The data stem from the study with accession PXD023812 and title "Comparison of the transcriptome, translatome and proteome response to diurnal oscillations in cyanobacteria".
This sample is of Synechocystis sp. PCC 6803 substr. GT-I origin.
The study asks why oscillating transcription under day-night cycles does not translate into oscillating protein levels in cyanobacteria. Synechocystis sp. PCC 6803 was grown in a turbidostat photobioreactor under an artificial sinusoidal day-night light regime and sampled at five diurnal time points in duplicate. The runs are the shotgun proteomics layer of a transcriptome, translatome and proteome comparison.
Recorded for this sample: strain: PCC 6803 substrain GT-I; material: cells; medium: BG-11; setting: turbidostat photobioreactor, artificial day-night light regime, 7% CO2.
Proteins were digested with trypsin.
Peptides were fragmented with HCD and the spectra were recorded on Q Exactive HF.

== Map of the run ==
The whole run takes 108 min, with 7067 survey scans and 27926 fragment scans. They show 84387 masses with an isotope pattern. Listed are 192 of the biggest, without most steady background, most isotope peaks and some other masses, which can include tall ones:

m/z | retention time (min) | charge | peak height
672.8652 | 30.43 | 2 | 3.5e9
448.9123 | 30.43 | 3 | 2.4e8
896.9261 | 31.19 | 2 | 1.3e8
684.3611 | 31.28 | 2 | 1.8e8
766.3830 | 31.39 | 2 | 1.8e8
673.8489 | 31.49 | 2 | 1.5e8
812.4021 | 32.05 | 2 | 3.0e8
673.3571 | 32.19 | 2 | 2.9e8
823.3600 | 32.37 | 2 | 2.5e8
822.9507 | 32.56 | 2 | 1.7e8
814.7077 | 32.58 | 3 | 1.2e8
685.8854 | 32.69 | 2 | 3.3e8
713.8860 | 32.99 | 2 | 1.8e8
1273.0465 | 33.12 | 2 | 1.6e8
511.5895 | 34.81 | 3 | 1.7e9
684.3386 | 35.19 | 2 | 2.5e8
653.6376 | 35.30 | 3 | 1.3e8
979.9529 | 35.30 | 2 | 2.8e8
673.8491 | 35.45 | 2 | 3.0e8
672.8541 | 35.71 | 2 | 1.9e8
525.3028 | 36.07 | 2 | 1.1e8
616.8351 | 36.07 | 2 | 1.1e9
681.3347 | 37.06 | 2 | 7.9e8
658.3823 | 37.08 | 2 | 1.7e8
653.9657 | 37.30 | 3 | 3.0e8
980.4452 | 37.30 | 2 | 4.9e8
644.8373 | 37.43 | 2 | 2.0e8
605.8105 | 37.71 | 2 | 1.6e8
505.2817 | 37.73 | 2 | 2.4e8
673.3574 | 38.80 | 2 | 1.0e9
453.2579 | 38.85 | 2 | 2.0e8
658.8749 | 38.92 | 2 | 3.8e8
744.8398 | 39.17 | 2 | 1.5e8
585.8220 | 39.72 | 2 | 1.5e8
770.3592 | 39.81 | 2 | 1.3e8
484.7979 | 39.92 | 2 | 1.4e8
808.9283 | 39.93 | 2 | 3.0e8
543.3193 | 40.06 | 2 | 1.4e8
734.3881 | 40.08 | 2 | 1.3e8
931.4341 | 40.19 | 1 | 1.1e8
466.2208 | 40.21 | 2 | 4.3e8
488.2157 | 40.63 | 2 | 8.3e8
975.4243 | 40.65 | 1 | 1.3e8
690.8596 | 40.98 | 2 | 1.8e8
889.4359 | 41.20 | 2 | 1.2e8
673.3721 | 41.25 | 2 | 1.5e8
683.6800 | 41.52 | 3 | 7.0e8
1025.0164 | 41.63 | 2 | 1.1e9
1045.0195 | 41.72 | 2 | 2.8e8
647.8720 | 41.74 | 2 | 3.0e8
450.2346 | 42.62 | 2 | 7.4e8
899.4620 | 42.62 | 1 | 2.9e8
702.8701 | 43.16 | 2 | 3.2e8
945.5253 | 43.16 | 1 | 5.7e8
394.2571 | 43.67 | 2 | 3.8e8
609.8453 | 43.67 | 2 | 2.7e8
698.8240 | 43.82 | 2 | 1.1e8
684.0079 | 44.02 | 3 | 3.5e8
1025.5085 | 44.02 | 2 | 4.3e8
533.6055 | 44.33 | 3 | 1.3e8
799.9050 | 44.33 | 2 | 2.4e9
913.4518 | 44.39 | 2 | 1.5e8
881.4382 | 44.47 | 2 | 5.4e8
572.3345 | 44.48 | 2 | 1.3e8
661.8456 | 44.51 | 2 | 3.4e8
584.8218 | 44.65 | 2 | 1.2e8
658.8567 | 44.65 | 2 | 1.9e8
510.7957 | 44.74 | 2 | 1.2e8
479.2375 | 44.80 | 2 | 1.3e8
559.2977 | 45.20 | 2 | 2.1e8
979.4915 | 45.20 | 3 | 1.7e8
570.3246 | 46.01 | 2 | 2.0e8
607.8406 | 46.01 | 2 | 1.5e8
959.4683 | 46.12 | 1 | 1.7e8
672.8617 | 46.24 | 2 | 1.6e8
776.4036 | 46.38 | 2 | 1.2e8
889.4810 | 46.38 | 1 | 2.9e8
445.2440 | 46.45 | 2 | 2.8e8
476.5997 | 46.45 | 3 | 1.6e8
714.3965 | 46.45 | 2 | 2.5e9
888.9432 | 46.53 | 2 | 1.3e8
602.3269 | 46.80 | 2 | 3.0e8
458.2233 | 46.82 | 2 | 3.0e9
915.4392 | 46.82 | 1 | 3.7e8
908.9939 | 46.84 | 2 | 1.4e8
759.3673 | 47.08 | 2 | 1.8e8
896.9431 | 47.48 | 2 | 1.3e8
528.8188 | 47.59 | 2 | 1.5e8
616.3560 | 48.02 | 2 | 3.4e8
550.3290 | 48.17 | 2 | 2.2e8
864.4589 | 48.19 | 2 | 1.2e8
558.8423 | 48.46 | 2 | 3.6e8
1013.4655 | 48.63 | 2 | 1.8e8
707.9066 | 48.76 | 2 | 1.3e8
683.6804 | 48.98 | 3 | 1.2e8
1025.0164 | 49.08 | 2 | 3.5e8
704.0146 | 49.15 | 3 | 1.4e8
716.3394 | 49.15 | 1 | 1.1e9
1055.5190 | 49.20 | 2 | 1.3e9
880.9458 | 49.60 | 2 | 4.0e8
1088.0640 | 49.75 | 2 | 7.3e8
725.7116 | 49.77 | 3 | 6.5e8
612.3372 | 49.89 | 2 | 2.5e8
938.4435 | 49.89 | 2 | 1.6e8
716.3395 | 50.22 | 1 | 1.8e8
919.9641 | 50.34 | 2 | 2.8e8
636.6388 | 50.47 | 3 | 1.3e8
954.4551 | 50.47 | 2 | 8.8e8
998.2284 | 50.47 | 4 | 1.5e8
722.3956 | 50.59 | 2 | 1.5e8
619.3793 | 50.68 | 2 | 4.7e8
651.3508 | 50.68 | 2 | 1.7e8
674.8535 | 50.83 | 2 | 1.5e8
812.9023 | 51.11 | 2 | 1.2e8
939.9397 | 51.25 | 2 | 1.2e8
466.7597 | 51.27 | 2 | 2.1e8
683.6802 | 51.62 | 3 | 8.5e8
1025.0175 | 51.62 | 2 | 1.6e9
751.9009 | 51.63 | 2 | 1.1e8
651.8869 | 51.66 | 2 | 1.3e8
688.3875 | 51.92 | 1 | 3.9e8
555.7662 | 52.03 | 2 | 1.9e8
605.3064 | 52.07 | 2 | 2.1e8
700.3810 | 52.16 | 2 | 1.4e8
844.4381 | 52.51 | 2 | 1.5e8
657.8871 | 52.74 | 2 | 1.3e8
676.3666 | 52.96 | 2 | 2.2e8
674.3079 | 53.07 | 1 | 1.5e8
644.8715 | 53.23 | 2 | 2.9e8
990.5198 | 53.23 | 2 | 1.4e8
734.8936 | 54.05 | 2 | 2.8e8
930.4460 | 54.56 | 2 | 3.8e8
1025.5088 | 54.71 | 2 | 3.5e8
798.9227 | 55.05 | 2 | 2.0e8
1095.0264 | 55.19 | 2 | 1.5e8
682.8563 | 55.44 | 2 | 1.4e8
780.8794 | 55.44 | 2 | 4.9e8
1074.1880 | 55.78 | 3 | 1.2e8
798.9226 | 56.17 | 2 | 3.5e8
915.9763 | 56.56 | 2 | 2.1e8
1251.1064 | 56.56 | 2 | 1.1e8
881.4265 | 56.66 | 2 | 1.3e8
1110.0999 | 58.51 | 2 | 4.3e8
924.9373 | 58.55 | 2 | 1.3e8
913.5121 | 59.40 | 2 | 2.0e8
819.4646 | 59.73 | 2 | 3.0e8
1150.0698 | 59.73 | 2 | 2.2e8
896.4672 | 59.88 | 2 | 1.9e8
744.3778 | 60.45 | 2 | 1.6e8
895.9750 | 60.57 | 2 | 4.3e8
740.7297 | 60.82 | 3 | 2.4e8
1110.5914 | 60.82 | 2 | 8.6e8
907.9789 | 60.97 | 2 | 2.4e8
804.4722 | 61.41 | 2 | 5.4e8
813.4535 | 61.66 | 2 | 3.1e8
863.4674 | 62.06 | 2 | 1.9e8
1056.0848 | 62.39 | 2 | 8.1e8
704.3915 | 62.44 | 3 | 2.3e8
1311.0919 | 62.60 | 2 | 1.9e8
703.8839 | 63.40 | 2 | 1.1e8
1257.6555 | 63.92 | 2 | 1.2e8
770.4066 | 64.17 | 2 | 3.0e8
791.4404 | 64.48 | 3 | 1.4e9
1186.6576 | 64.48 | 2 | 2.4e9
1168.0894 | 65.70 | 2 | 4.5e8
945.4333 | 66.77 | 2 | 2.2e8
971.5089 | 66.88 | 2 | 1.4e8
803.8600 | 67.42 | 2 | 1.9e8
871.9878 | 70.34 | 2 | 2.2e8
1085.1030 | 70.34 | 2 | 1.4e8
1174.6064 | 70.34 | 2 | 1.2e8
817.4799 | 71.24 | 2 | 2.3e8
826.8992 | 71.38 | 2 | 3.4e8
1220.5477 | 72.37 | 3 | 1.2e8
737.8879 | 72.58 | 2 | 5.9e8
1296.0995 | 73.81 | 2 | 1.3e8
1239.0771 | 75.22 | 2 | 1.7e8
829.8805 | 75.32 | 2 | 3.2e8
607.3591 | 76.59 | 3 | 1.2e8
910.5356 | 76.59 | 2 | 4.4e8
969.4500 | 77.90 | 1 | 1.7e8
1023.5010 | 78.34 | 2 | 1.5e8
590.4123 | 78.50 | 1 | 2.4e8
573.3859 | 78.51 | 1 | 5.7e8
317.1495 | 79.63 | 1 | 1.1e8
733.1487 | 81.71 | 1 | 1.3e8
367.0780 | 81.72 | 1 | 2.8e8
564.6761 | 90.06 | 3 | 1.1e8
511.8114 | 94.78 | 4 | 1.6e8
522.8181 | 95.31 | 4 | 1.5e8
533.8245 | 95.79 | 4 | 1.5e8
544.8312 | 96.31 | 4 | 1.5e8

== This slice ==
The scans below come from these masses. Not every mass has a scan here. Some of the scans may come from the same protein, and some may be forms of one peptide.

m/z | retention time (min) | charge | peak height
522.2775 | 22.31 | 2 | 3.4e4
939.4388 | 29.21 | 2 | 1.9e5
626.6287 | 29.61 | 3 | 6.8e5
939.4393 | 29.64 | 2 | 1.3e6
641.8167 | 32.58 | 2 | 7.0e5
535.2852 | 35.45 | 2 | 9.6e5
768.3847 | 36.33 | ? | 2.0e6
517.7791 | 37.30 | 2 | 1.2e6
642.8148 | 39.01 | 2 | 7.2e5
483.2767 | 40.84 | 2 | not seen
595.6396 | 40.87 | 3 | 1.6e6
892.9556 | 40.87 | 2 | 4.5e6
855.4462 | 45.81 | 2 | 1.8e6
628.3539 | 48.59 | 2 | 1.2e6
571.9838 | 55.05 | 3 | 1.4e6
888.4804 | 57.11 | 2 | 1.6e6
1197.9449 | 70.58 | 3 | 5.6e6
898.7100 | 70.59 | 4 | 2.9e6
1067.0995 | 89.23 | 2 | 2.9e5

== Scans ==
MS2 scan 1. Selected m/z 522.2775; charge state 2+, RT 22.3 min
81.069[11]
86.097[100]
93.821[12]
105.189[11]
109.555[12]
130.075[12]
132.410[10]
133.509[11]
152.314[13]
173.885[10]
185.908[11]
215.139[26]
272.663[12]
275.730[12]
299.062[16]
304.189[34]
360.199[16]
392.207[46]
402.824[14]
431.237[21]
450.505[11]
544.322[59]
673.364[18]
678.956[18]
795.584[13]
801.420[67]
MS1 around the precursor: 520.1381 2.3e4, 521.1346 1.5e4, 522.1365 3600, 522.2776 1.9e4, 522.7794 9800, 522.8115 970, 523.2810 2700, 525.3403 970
Ions assigned:
m/z 360.20: y3
m/z 431.24: y4
m/z 544.32: y5
m/z 272.66: y5^2+
m/z 673.36: y6
m/z 801.42: y7
m/z 392.21: y7-18^2+
m/z 215.14: a2
m/z 86.10: Imm-L/I
Leading candidate: IEQELANAR - 99%
Source protein: Ssl3364 protein (ssl3364, P73654)

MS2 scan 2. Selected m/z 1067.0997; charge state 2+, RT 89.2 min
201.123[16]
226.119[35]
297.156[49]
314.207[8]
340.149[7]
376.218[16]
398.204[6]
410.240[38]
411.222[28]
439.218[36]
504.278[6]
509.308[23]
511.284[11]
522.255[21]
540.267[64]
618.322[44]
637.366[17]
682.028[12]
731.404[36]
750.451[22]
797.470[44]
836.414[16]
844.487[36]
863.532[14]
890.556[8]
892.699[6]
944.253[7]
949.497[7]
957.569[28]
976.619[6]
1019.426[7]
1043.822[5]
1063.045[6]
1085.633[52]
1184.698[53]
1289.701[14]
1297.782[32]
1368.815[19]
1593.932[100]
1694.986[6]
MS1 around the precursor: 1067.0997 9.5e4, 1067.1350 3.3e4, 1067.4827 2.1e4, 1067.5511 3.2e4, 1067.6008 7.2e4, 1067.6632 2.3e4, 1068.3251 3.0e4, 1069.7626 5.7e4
Ions assigned:
m/z 376.22: y3
m/z 504.28: y4
m/z 618.32: y5
m/z 731.40: y6
m/z 844.49: y7
m/z 957.57: y8
m/z 1085.63: y9
m/z 1184.70: y10
m/z 1297.78: y11
m/z 1368.82: y12
m/z 1593.93: y14
m/z 797.47: y14^2+
m/z 1694.99: y15
m/z 340.15: b3
m/z 439.22: b4
m/z 540.27: b5
m/z 836.41: b8
m/z 949.50: b9
m/z 1289.70: b12
m/z 522.26: b5-18
m/z 411.22: a4
m/z 201.12: int VT
m/z 226.12: int PQ
m/z 297.16: int PQA
m/z 314.21: int LVT
m/z 398.20: int TPQA
m/z 410.24: int PQAL
m/z 509.31: int PQALV
m/z 637.37: int PQALVQ
Leading candidate: [Gln->pyro-Glu]-QDLVTPQALVQLLINQTQK - 99%
Source protein: Penicillin-binding protein 4 (dacB, Q55728)

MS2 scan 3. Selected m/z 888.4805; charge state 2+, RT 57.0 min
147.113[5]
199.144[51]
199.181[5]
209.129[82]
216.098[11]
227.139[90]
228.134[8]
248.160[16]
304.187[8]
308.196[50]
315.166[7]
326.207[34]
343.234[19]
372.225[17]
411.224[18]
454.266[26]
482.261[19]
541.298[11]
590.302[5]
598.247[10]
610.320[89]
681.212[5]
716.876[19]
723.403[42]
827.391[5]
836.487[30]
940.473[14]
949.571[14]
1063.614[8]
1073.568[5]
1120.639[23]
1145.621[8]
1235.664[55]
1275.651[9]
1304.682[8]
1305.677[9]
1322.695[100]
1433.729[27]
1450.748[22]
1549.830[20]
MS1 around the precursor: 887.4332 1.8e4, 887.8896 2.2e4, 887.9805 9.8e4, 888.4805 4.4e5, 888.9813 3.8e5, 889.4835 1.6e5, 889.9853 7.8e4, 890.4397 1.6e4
Ions assigned:
m/z 590.30: y5
m/z 1073.57: y9
m/z 1275.65: y11
m/z 1322.70: b13-17
m/z 199.18: a2
Leading candidate: LITTAMALQELGPNFR selected as M+1 - 45%; else another sequence or form - 55%
Source protein: Penicillin-binding protein 4 (dacB, Q55728), if the peptide is right

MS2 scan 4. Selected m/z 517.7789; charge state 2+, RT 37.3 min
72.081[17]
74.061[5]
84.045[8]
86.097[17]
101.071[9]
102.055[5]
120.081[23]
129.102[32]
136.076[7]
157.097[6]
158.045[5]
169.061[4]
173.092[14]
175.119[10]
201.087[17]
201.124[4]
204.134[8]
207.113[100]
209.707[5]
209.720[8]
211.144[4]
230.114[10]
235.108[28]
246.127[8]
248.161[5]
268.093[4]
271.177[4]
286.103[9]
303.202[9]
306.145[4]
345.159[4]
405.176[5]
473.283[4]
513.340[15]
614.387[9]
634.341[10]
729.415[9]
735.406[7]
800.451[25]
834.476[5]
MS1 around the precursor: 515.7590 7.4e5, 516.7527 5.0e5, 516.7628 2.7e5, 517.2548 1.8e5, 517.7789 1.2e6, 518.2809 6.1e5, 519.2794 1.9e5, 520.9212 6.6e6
Ions assigned:
m/z 204.13: y2
m/z 303.20: y3
m/z 513.34: y5
m/z 614.39: y6
m/z 729.42: y7
m/z 800.45: y8
m/z 235.11: b2
m/z 306.15: b3
m/z 129.10: y1-18
m/z 207.11: a2
m/z 157.10: int VG
m/z 211.14: int PL
m/z 72.08: Imm-V
m/z 74.06: Imm-T
m/z 86.10: Imm-L/I
m/z 120.08: Imm-F
Leading candidate: SFADTPLVGK - 99%
Source protein: Penicillin-binding protein 4 (dacB, Q55728)

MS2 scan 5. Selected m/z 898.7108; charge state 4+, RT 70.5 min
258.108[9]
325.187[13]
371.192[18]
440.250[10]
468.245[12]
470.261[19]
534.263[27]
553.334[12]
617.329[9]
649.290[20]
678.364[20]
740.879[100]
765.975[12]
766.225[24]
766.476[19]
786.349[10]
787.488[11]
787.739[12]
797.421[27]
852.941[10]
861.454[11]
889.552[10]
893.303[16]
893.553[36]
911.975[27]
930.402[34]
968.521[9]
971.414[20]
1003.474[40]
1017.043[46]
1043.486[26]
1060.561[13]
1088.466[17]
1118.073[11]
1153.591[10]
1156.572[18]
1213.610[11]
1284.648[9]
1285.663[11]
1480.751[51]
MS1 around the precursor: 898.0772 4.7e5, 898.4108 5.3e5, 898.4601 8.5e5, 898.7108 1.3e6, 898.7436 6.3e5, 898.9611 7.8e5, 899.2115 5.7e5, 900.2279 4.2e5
Ions assigned:
m/z 534.26: y5
m/z 649.29: y6
m/z 786.35: y7
m/z 930.40: y9
m/z 1043.49: y10
m/z 1156.57: y11
m/z 1480.75: y14
m/z 740.88: y14^2+
m/z 797.42: y15^2+
m/z 861.45: y16^2+
m/z 911.98: y17^2+
m/z 968.52: y18^2+
m/z 1017.04: y19^2+
m/z 678.36: y19^3+
m/z 1060.56: y20^2+
m/z 1118.07: y21^2+
m/z 1153.59: y22^2+
m/z 371.19: b4
m/z 470.26: b5
m/z 617.33: b6
m/z 1003.47: b9
m/z 1213.61: b11
m/z 1284.65: b12
m/z 852.94: y16-17^2+
m/z 1285.66: y25-17^2+
m/z 258.11: int EQ
m/z 325.19: int PQV
m/z 440.25: int PLTQ
m/z 468.25: int QEPL
m/z 553.33: int PLTQL
Leading candidate: AALDVFEQEPLAADSPLTQLPQVILGSHN[Deamidated]GSNTR selected as M+2 - 90%
Source protein: D-isomer specific 2-hydroxyacid dehydrogenase family (slr2123, P73990)

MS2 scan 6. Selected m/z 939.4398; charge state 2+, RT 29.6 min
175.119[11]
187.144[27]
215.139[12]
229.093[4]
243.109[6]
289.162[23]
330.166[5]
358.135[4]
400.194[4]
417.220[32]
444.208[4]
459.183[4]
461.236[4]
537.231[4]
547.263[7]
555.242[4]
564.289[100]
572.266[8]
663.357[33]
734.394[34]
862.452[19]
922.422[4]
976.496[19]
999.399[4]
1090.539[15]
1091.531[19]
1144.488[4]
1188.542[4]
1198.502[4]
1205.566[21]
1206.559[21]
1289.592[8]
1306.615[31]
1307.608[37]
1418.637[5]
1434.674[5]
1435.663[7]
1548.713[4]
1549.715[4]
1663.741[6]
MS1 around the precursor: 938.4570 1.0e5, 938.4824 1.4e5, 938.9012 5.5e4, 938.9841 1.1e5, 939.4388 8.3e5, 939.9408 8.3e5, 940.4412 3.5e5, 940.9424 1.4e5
Ions assigned:
m/z 175.12: y1
m/z 289.16: y2
m/z 417.22: y3
m/z 564.29: y4
m/z 663.36: y5
m/z 734.39: y6
m/z 862.45: y7
m/z 976.50: y8
m/z 1090.54: y9
m/z 1205.57: y10
m/z 1306.62: y11
m/z 1434.67: y12
m/z 1548.71: y13
m/z 1663.74: y14
m/z 215.14: b2
m/z 330.17: b3
m/z 444.21: b4
m/z 572.27: b5
m/z 1144.49: b10
m/z 400.19: y3-17
m/z 547.26: y4-17
m/z 1188.54: y10-17
m/z 1289.59: y11-17
m/z 555.24: b5-17
m/z 999.40: b9-17
m/z 1198.50: b11-17
m/z 187.14: a2
m/z 229.09: int NN
m/z 243.11: int NQ
m/z 358.14: int N[Deamidated]NQ
m/z 459.18: int N[Deamidated]NQT
m/z 1307.61: y11 isotope
m/z 1549.72: y13 isotope
Leading candidate: TLN[Deamidated]NQTDNNQAVFQNR - 99%
Source protein: Slr1841 protein (slr1841, P73409)

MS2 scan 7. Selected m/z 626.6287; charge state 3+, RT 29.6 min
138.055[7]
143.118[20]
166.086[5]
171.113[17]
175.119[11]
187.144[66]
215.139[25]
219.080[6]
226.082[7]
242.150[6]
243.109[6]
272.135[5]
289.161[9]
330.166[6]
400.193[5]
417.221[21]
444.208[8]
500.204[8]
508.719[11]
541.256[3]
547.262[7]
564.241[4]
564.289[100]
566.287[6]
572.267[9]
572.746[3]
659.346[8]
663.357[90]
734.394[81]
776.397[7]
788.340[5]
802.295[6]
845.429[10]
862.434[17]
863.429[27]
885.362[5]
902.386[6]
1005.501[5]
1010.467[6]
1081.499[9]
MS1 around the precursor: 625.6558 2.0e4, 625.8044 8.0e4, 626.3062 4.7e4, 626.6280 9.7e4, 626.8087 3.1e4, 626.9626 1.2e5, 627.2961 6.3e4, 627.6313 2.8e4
The same neutral mass as scan 6, in a different charge state and at about the same time. Shared peaks include scan 6's b4, b5, y1, y2, y3, y4, y5 and y6.
Ions assigned:
m/z 175.12: y1
m/z 289.16: y2
m/z 417.22: y3
m/z 564.29: y4
m/z 663.36: y5
m/z 734.39: y6
m/z 215.14: b2
m/z 330.17: b3
m/z 444.21: b4
m/z 572.27: b5
m/z 788.34: b7
m/z 902.39: b8
m/z 272.14: y2-17
m/z 400.19: y3-17
m/z 547.26: y4-17
m/z 845.43: y7-17
m/z 885.36: b8-17
m/z 187.14: a2
m/z 143.12: int AV-28
m/z 171.11: int AV
m/z 243.11: int NQ
Leading candidate: TLN[Deamidated]NQTDNNQAVFQNR - 90%; else TLNN[Deamidated]QTDNNQAVFQNR - 10%
The site of the modification is ambiguous.
Source protein: Slr1841 protein (slr1841, P73409)

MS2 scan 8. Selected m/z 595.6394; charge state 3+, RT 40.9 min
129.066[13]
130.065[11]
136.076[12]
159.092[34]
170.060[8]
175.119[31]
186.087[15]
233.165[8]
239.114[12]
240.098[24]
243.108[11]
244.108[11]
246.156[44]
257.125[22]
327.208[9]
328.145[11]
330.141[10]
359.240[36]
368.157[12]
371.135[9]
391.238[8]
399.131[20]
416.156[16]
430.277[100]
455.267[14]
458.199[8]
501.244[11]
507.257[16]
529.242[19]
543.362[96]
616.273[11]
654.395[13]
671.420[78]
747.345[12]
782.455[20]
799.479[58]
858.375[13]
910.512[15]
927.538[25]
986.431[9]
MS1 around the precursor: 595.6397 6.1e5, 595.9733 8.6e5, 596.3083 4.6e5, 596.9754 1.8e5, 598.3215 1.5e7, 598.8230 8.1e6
Ions assigned:
m/z 175.12: y1
m/z 246.16: y2
m/z 359.24: y3
m/z 430.28: y4
m/z 543.36: y5
m/z 671.42: y6
m/z 799.48: y7
m/z 927.54: y8
m/z 244.11: b2
m/z 416.16: b4
m/z 529.24: b5
m/z 616.27: b6
m/z 858.38: b9
m/z 986.43: b10
m/z 654.40: y6-17
m/z 782.46: y7-17
m/z 910.51: y8-17
m/z 501.24: a5
m/z 186.09: int GQ
m/z 243.11: int GGQ
m/z 257.13: int QQ
m/z 330.14: int SGGQ
m/z 159.09: Imm-W
Leading candidate: WGGDLSGGQQQQLAIAR - 99%
Source protein: High-affinity branched-chain amino acid transport ATP-binding protein (braG or livF, Q55753)

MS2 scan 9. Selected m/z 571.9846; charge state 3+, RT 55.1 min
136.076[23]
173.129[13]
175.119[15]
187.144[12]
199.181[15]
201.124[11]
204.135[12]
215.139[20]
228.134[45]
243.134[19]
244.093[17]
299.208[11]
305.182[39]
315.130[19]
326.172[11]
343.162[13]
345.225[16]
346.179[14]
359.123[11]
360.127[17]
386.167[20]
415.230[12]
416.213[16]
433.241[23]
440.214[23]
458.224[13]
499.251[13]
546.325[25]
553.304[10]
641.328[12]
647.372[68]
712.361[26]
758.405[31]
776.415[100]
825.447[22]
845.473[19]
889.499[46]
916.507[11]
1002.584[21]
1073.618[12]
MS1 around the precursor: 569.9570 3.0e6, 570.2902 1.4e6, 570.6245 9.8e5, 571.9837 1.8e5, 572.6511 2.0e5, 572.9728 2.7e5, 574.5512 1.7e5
Ions assigned:
m/z 204.14: y2
m/z 305.18: y3
m/z 433.24: y4
m/z 546.33: y5
m/z 647.37: y6
m/z 776.42: y7
m/z 889.50: y8
m/z 1002.58: y9
m/z 1073.62: y10
m/z 228.13: b3
m/z 641.33: b7
m/z 712.36: b8
m/z 825.45: b9
m/z 415.23: y4-18
m/z 416.21: y4-17
m/z 758.41: y7-18
m/z 187.14: int TL-28
m/z 215.14: int TL
m/z 243.13: int IE
m/z 244.09: int DQ
m/z 315.13: int DQA
m/z 343.16: int VDQ
m/z 386.17: int DQAA
Leading candidate: GGLVDQAALIETLQTGK - 99%
Source protein: D-isomer specific 2-hydroxyacid dehydrogenase family (slr2123, P73990)

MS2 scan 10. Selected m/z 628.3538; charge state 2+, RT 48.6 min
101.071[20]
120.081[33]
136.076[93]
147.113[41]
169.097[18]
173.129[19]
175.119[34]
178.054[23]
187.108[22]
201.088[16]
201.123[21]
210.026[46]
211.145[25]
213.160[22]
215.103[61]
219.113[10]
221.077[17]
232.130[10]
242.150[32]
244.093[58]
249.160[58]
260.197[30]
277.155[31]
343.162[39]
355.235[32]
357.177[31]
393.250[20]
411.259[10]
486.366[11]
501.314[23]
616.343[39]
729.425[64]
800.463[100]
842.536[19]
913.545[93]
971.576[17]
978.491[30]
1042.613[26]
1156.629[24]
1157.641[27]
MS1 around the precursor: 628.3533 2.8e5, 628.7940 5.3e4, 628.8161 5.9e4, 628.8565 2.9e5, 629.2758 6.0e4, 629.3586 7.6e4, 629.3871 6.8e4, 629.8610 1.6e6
Ions assigned:
m/z 175.12: y1
m/z 501.31: y4
m/z 616.34: y5
m/z 729.43: y6
m/z 800.46: y7
m/z 913.55: y8
m/z 1156.63: y10
m/z 215.10: b2
m/z 343.16: b3
m/z 187.11: a2
m/z 357.18: int N[Deamidated]QL
m/z 101.07: Imm-Q
m/z 1157.64: y10 isotope
Leading candidate: VN[Deamidated]QLAIDNLVR - 99%
Source protein: D-isomer specific 2-hydroxyacid dehydrogenase family (slr2123, P73990)

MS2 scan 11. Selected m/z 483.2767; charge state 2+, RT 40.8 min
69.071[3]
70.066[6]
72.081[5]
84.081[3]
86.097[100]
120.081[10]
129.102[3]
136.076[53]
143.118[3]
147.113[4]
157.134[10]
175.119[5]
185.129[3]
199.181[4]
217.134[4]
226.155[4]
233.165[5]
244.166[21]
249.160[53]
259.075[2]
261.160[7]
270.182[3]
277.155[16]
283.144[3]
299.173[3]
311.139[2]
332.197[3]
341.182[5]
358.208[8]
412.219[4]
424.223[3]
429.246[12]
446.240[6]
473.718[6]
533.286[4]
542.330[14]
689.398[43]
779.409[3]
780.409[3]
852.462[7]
Ions assigned:
m/z 147.11: y1
m/z 244.17: y2
m/z 358.21: y3
m/z 429.25: y4
m/z 542.33: y5
m/z 689.40: y6
m/z 852.46: y7
m/z 277.16: b2
m/z 424.22: b3
m/z 129.10: y1-18
m/z 226.16: y2-18
m/z 341.18: y3-17
m/z 412.22: y4-17
m/z 249.16: a2
m/z 157.13: int LA-28
m/z 185.13: int LA
m/z 233.17: int FL-28
m/z 261.16: int FL
m/z 283.14: int YF-28
m/z 299.17: int LAN
m/z 311.14: int YF
m/z 332.20: int FLA
m/z 446.24: int FLAN
m/z 70.07: Imm-P
m/z 84.08: Imm-K-17
m/z 86.10: Imm-L/I
m/z 120.08: Imm-F
m/z 136.08: Imm-Y
Leading candidate: IYFLANPK - 99%
Source protein: ArsR family transcriptional regulatory protein (sll5035, Q6ZEU5)

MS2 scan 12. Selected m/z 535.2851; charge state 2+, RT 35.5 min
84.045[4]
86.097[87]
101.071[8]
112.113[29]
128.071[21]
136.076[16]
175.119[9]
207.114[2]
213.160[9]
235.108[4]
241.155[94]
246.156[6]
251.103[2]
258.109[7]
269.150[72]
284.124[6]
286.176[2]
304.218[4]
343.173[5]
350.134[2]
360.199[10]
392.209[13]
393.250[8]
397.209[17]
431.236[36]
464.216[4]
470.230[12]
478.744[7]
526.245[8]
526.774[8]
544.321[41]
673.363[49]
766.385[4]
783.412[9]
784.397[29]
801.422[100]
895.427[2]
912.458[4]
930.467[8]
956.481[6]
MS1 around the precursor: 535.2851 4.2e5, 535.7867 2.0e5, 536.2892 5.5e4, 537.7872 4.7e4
Relative to scan 1, the neutral mass is about 26.02 Da heavier. Recurring here: that scan's y3, y4, y5, y6 and y7.
Ions assigned:
m/z 175.12: y1
m/z 246.16: y2
m/z 360.20: y3
m/z 431.24: y4
m/z 544.32: y5
m/z 673.36: y6
m/z 801.42: y7
m/z 930.47: y8
m/z 269.15: b2
m/z 397.21: b3
m/z 343.17: y3-17
m/z 783.41: y7-18
m/z 784.40: y7-17
m/z 392.21: y7-18^2+
m/z 912.46: y8-18
m/z 112.11: a1
m/z 241.16: a2
m/z 526.77: prec-17^2+
m/z 258.11: int EQ
m/z 84.05: Imm-E-18
m/z 86.10: Imm-L/I
m/z 101.07: Imm-Q
Leading candidate: [Delta:H(2)C(2)]-IEQELANAR - 80%; else another sequence or form - 20%
Source protein: Ssl3364 protein (ssl3364, P73654), if the peptide is right

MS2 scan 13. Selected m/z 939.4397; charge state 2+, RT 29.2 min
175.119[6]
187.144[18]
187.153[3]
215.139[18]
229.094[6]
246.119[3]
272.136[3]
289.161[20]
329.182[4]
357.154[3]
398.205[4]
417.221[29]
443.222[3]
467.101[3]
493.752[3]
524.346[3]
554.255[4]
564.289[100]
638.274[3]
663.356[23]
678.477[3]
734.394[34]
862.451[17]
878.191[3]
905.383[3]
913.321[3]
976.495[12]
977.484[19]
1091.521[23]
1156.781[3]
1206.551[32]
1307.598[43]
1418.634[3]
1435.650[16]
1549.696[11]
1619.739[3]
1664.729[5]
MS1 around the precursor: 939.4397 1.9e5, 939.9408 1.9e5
The same precursor as scan 6 and at about the same time. A modification may sit on another residue here, which would move the fragments between the two sites. Shared peaks include scan 6's y1, y2, y3, y4, y5, y6, y7 and y8.
Ions assigned:
m/z 175.12: y1
m/z 289.16: y2
m/z 417.22: y3
m/z 564.29: y4
m/z 663.36: y5
m/z 734.39: y6
m/z 862.45: y7
m/z 976.50: y8
m/z 1091.52: y9
m/z 1206.55: y10
m/z 1307.60: y11
m/z 1435.65: y12
m/z 1549.70: y13
m/z 215.14: b2
m/z 329.18: b3
m/z 443.22: b4
m/z 272.14: y2-17
m/z 1418.63: y12-17
m/z 554.26: b5-17
m/z 187.14: a2
m/z 229.09: int NN
m/z 357.15: int NNQ
Leading candidate: TLNNQTDN[Deamidated]NQAVFQNR - 65%; else TLNNQTDNN[Deamidated]QAVFQNR - 35%
The site of the modification is ambiguous.
Source protein: Slr1841 protein (slr1841, P73409)

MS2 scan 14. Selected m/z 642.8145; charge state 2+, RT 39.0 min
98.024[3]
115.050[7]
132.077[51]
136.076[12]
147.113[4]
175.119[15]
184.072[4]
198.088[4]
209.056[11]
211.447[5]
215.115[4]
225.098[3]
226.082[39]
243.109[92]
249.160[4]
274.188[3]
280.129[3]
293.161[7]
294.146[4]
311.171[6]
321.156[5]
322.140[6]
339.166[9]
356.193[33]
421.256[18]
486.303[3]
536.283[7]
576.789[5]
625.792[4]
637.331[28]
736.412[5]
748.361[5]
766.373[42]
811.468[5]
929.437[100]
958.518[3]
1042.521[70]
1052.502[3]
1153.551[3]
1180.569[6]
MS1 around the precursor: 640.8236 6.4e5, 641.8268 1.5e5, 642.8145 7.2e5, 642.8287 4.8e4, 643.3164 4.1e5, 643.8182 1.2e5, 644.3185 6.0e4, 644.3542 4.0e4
Ions assigned:
m/z 175.12: y1
m/z 274.19: y2
m/z 421.26: y3
m/z 536.28: y4
m/z 637.33: y5
m/z 766.37: y6
m/z 929.44: y7
m/z 1042.52: y8
m/z 243.11: b2
m/z 356.19: b3
m/z 748.36: y6-18
m/z 1153.55: y9-17
m/z 576.79: y9-18^2+
m/z 225.10: b2-18
m/z 226.08: b2-17
m/z 339.17: b3-17
m/z 215.12: a2
m/z 136.08: Imm-Y
Leading candidate: NQLYETDFVR - 99%
Source protein: Slr0291 protein (slr0291, P74412)

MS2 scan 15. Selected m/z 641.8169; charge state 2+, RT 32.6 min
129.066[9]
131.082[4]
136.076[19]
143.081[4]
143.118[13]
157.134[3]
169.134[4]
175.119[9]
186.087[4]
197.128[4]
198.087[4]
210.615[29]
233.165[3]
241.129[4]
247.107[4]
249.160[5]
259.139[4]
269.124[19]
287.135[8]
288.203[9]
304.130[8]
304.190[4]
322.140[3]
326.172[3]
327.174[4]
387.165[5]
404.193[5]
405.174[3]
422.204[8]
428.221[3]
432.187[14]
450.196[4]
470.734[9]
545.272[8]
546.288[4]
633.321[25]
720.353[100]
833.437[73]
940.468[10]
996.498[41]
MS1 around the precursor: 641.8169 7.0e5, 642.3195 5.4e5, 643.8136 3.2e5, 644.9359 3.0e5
Ions assigned:
m/z 175.12: y1
m/z 288.20: y2
m/z 546.29: y4
m/z 633.32: y5
m/z 720.35: y6
m/z 833.44: y7
m/z 996.50: y8
m/z 129.07: b2
m/z 186.09: b3
m/z 287.14: b4
m/z 450.20: b5
m/z 269.12: b4-18
m/z 432.19: b5-18
m/z 545.27: b6-18
m/z 259.14: a4
m/z 422.20: a5
m/z 304.13: int GTY-18
m/z 322.14: int GTY
m/z 136.08: Imm-Y
Leading candidate: AGGTYLSSEELR - 99%
Source protein: Slr0416 protein (slr0416, Q55737)

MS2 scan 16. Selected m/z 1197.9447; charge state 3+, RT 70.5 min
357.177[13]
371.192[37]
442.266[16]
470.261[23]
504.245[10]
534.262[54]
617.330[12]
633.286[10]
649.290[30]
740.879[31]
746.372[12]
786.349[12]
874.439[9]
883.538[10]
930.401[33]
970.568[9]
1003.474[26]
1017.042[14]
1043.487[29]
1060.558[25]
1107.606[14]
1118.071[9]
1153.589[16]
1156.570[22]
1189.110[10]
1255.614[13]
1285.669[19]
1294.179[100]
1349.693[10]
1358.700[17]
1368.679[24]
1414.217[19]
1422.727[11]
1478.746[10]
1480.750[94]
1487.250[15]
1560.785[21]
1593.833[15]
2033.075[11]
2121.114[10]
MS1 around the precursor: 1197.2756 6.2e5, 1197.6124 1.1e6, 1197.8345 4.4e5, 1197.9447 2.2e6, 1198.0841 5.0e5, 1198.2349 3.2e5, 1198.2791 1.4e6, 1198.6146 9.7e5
Ions assigned:
m/z 534.26: y5
m/z 649.29: y6
m/z 786.35: y7
m/z 930.40: y9
m/z 1043.49: y10
m/z 1156.57: y11
m/z 1480.75: y14
m/z 740.88: y14^2+
m/z 1593.83: y15
m/z 2033.08: y19
m/z 1017.04: y19^2+
m/z 1060.56: y20^2+
m/z 1118.07: y21^2+
m/z 1153.59: y22^2+
m/z 1189.11: y23^2+
m/z 1294.18: y25^2+
m/z 1358.70: y26^2+
m/z 1422.73: y27^2+
m/z 1487.25: y28^2+
m/z 1560.79: y29^2+
m/z 371.19: b4
m/z 470.26: b5
m/z 617.33: b6
m/z 746.37: b7
m/z 874.44: b8
m/z 1003.47: b9
m/z 1285.67: y25-17^2+
m/z 1349.69: y26-18^2+
m/z 1414.22: y27-17^2+
m/z 1478.75: y28-17^2+
m/z 442.27: a5
m/z 504.25: int VFEQ
Leading candidate: AALDVFEQEPLAADSPLTQLPQVILGSHN[Deamidated]GSNTR selected as M+2 - 90%
Source protein: D-isomer specific 2-hydroxyacid dehydrogenase family (slr2123, P73990)

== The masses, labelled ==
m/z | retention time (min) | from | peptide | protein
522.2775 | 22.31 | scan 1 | IEQELANAR | Ssl3364 protein (P73654)
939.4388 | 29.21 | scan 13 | TLNNQTDN[Deamidated]NQAVFQNR (site uncertain) | Slr1841 protein (P73409)
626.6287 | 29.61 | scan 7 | TLN[Deamidated]NQTDNNQAVFQNR (site uncertain) | Slr1841 protein (P73409)
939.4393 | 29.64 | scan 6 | TLN[Deamidated]NQTDNNQAVFQNR | Slr1841 protein (P73409)
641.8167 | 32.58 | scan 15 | AGGTYLSSEELR | Slr0416 protein (Q55737)
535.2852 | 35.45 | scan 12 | [Delta:H(2)C(2)]-IEQELANAR (uncertain) | Ssl3364 protein (P73654), if the peptide is right
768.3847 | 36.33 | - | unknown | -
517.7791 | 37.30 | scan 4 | SFADTPLVGK | dacB
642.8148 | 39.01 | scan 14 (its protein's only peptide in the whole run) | NQLYETDFVR | Slr0291 protein (P74412) (rests on one peptide)
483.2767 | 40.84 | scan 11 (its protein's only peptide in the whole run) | IYFLANPK | ArsR family transcriptional regulatory protein (Q6ZEU5) (rests on one peptide)
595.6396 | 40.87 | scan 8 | WGGDLSGGQQQQLAIAR | braG or livF
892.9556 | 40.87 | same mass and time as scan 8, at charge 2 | WGGDLSGGQQQQLAIAR | braG or livF
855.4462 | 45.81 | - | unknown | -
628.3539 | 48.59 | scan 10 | VN[Deamidated]QLAIDNLVR | D-isomer specific 2-hydroxyacid dehydrogenase family (P73990)
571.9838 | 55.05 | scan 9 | GGLVDQAALIETLQTGK | D-isomer specific 2-hydroxyacid dehydrogenase family (P73990)
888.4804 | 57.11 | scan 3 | LITTAMALQELGPNFR selected as M+1 (only a guess) | dacB, if the peptide is right
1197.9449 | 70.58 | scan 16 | AALDVFEQEPLAADSPLTQLPQVILGSHN[Deamidated]GSNTR selected as M+2 | D-isomer specific 2-hydroxyacid dehydrogenase family (P73990)
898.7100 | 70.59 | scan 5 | AALDVFEQEPLAADSPLTQLPQVILGSHN[Deamidated]GSNTR selected as M+2 | D-isomer specific 2-hydroxyacid dehydrogenase family (P73990)
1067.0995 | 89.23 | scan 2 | [Gln->pyro-Glu]-QDLVTPQALVQLLINQTQK | dacB

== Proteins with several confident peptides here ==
- Scans 2 and 4: 2 peptides of Penicillin-binding protein 4 (dacB, Q55728). These scans cover residues 371-389 and 411-420 of its 486 residues. Scan 3 may belong here too.
- Scans 5, 9, 10 and 16: 3 peptides of D-isomer specific 2-hydroxyacid dehydrogenase family (slr2123, P73990). These scans cover residues 240-256, 260-293 and 299-309 of its 318 residues.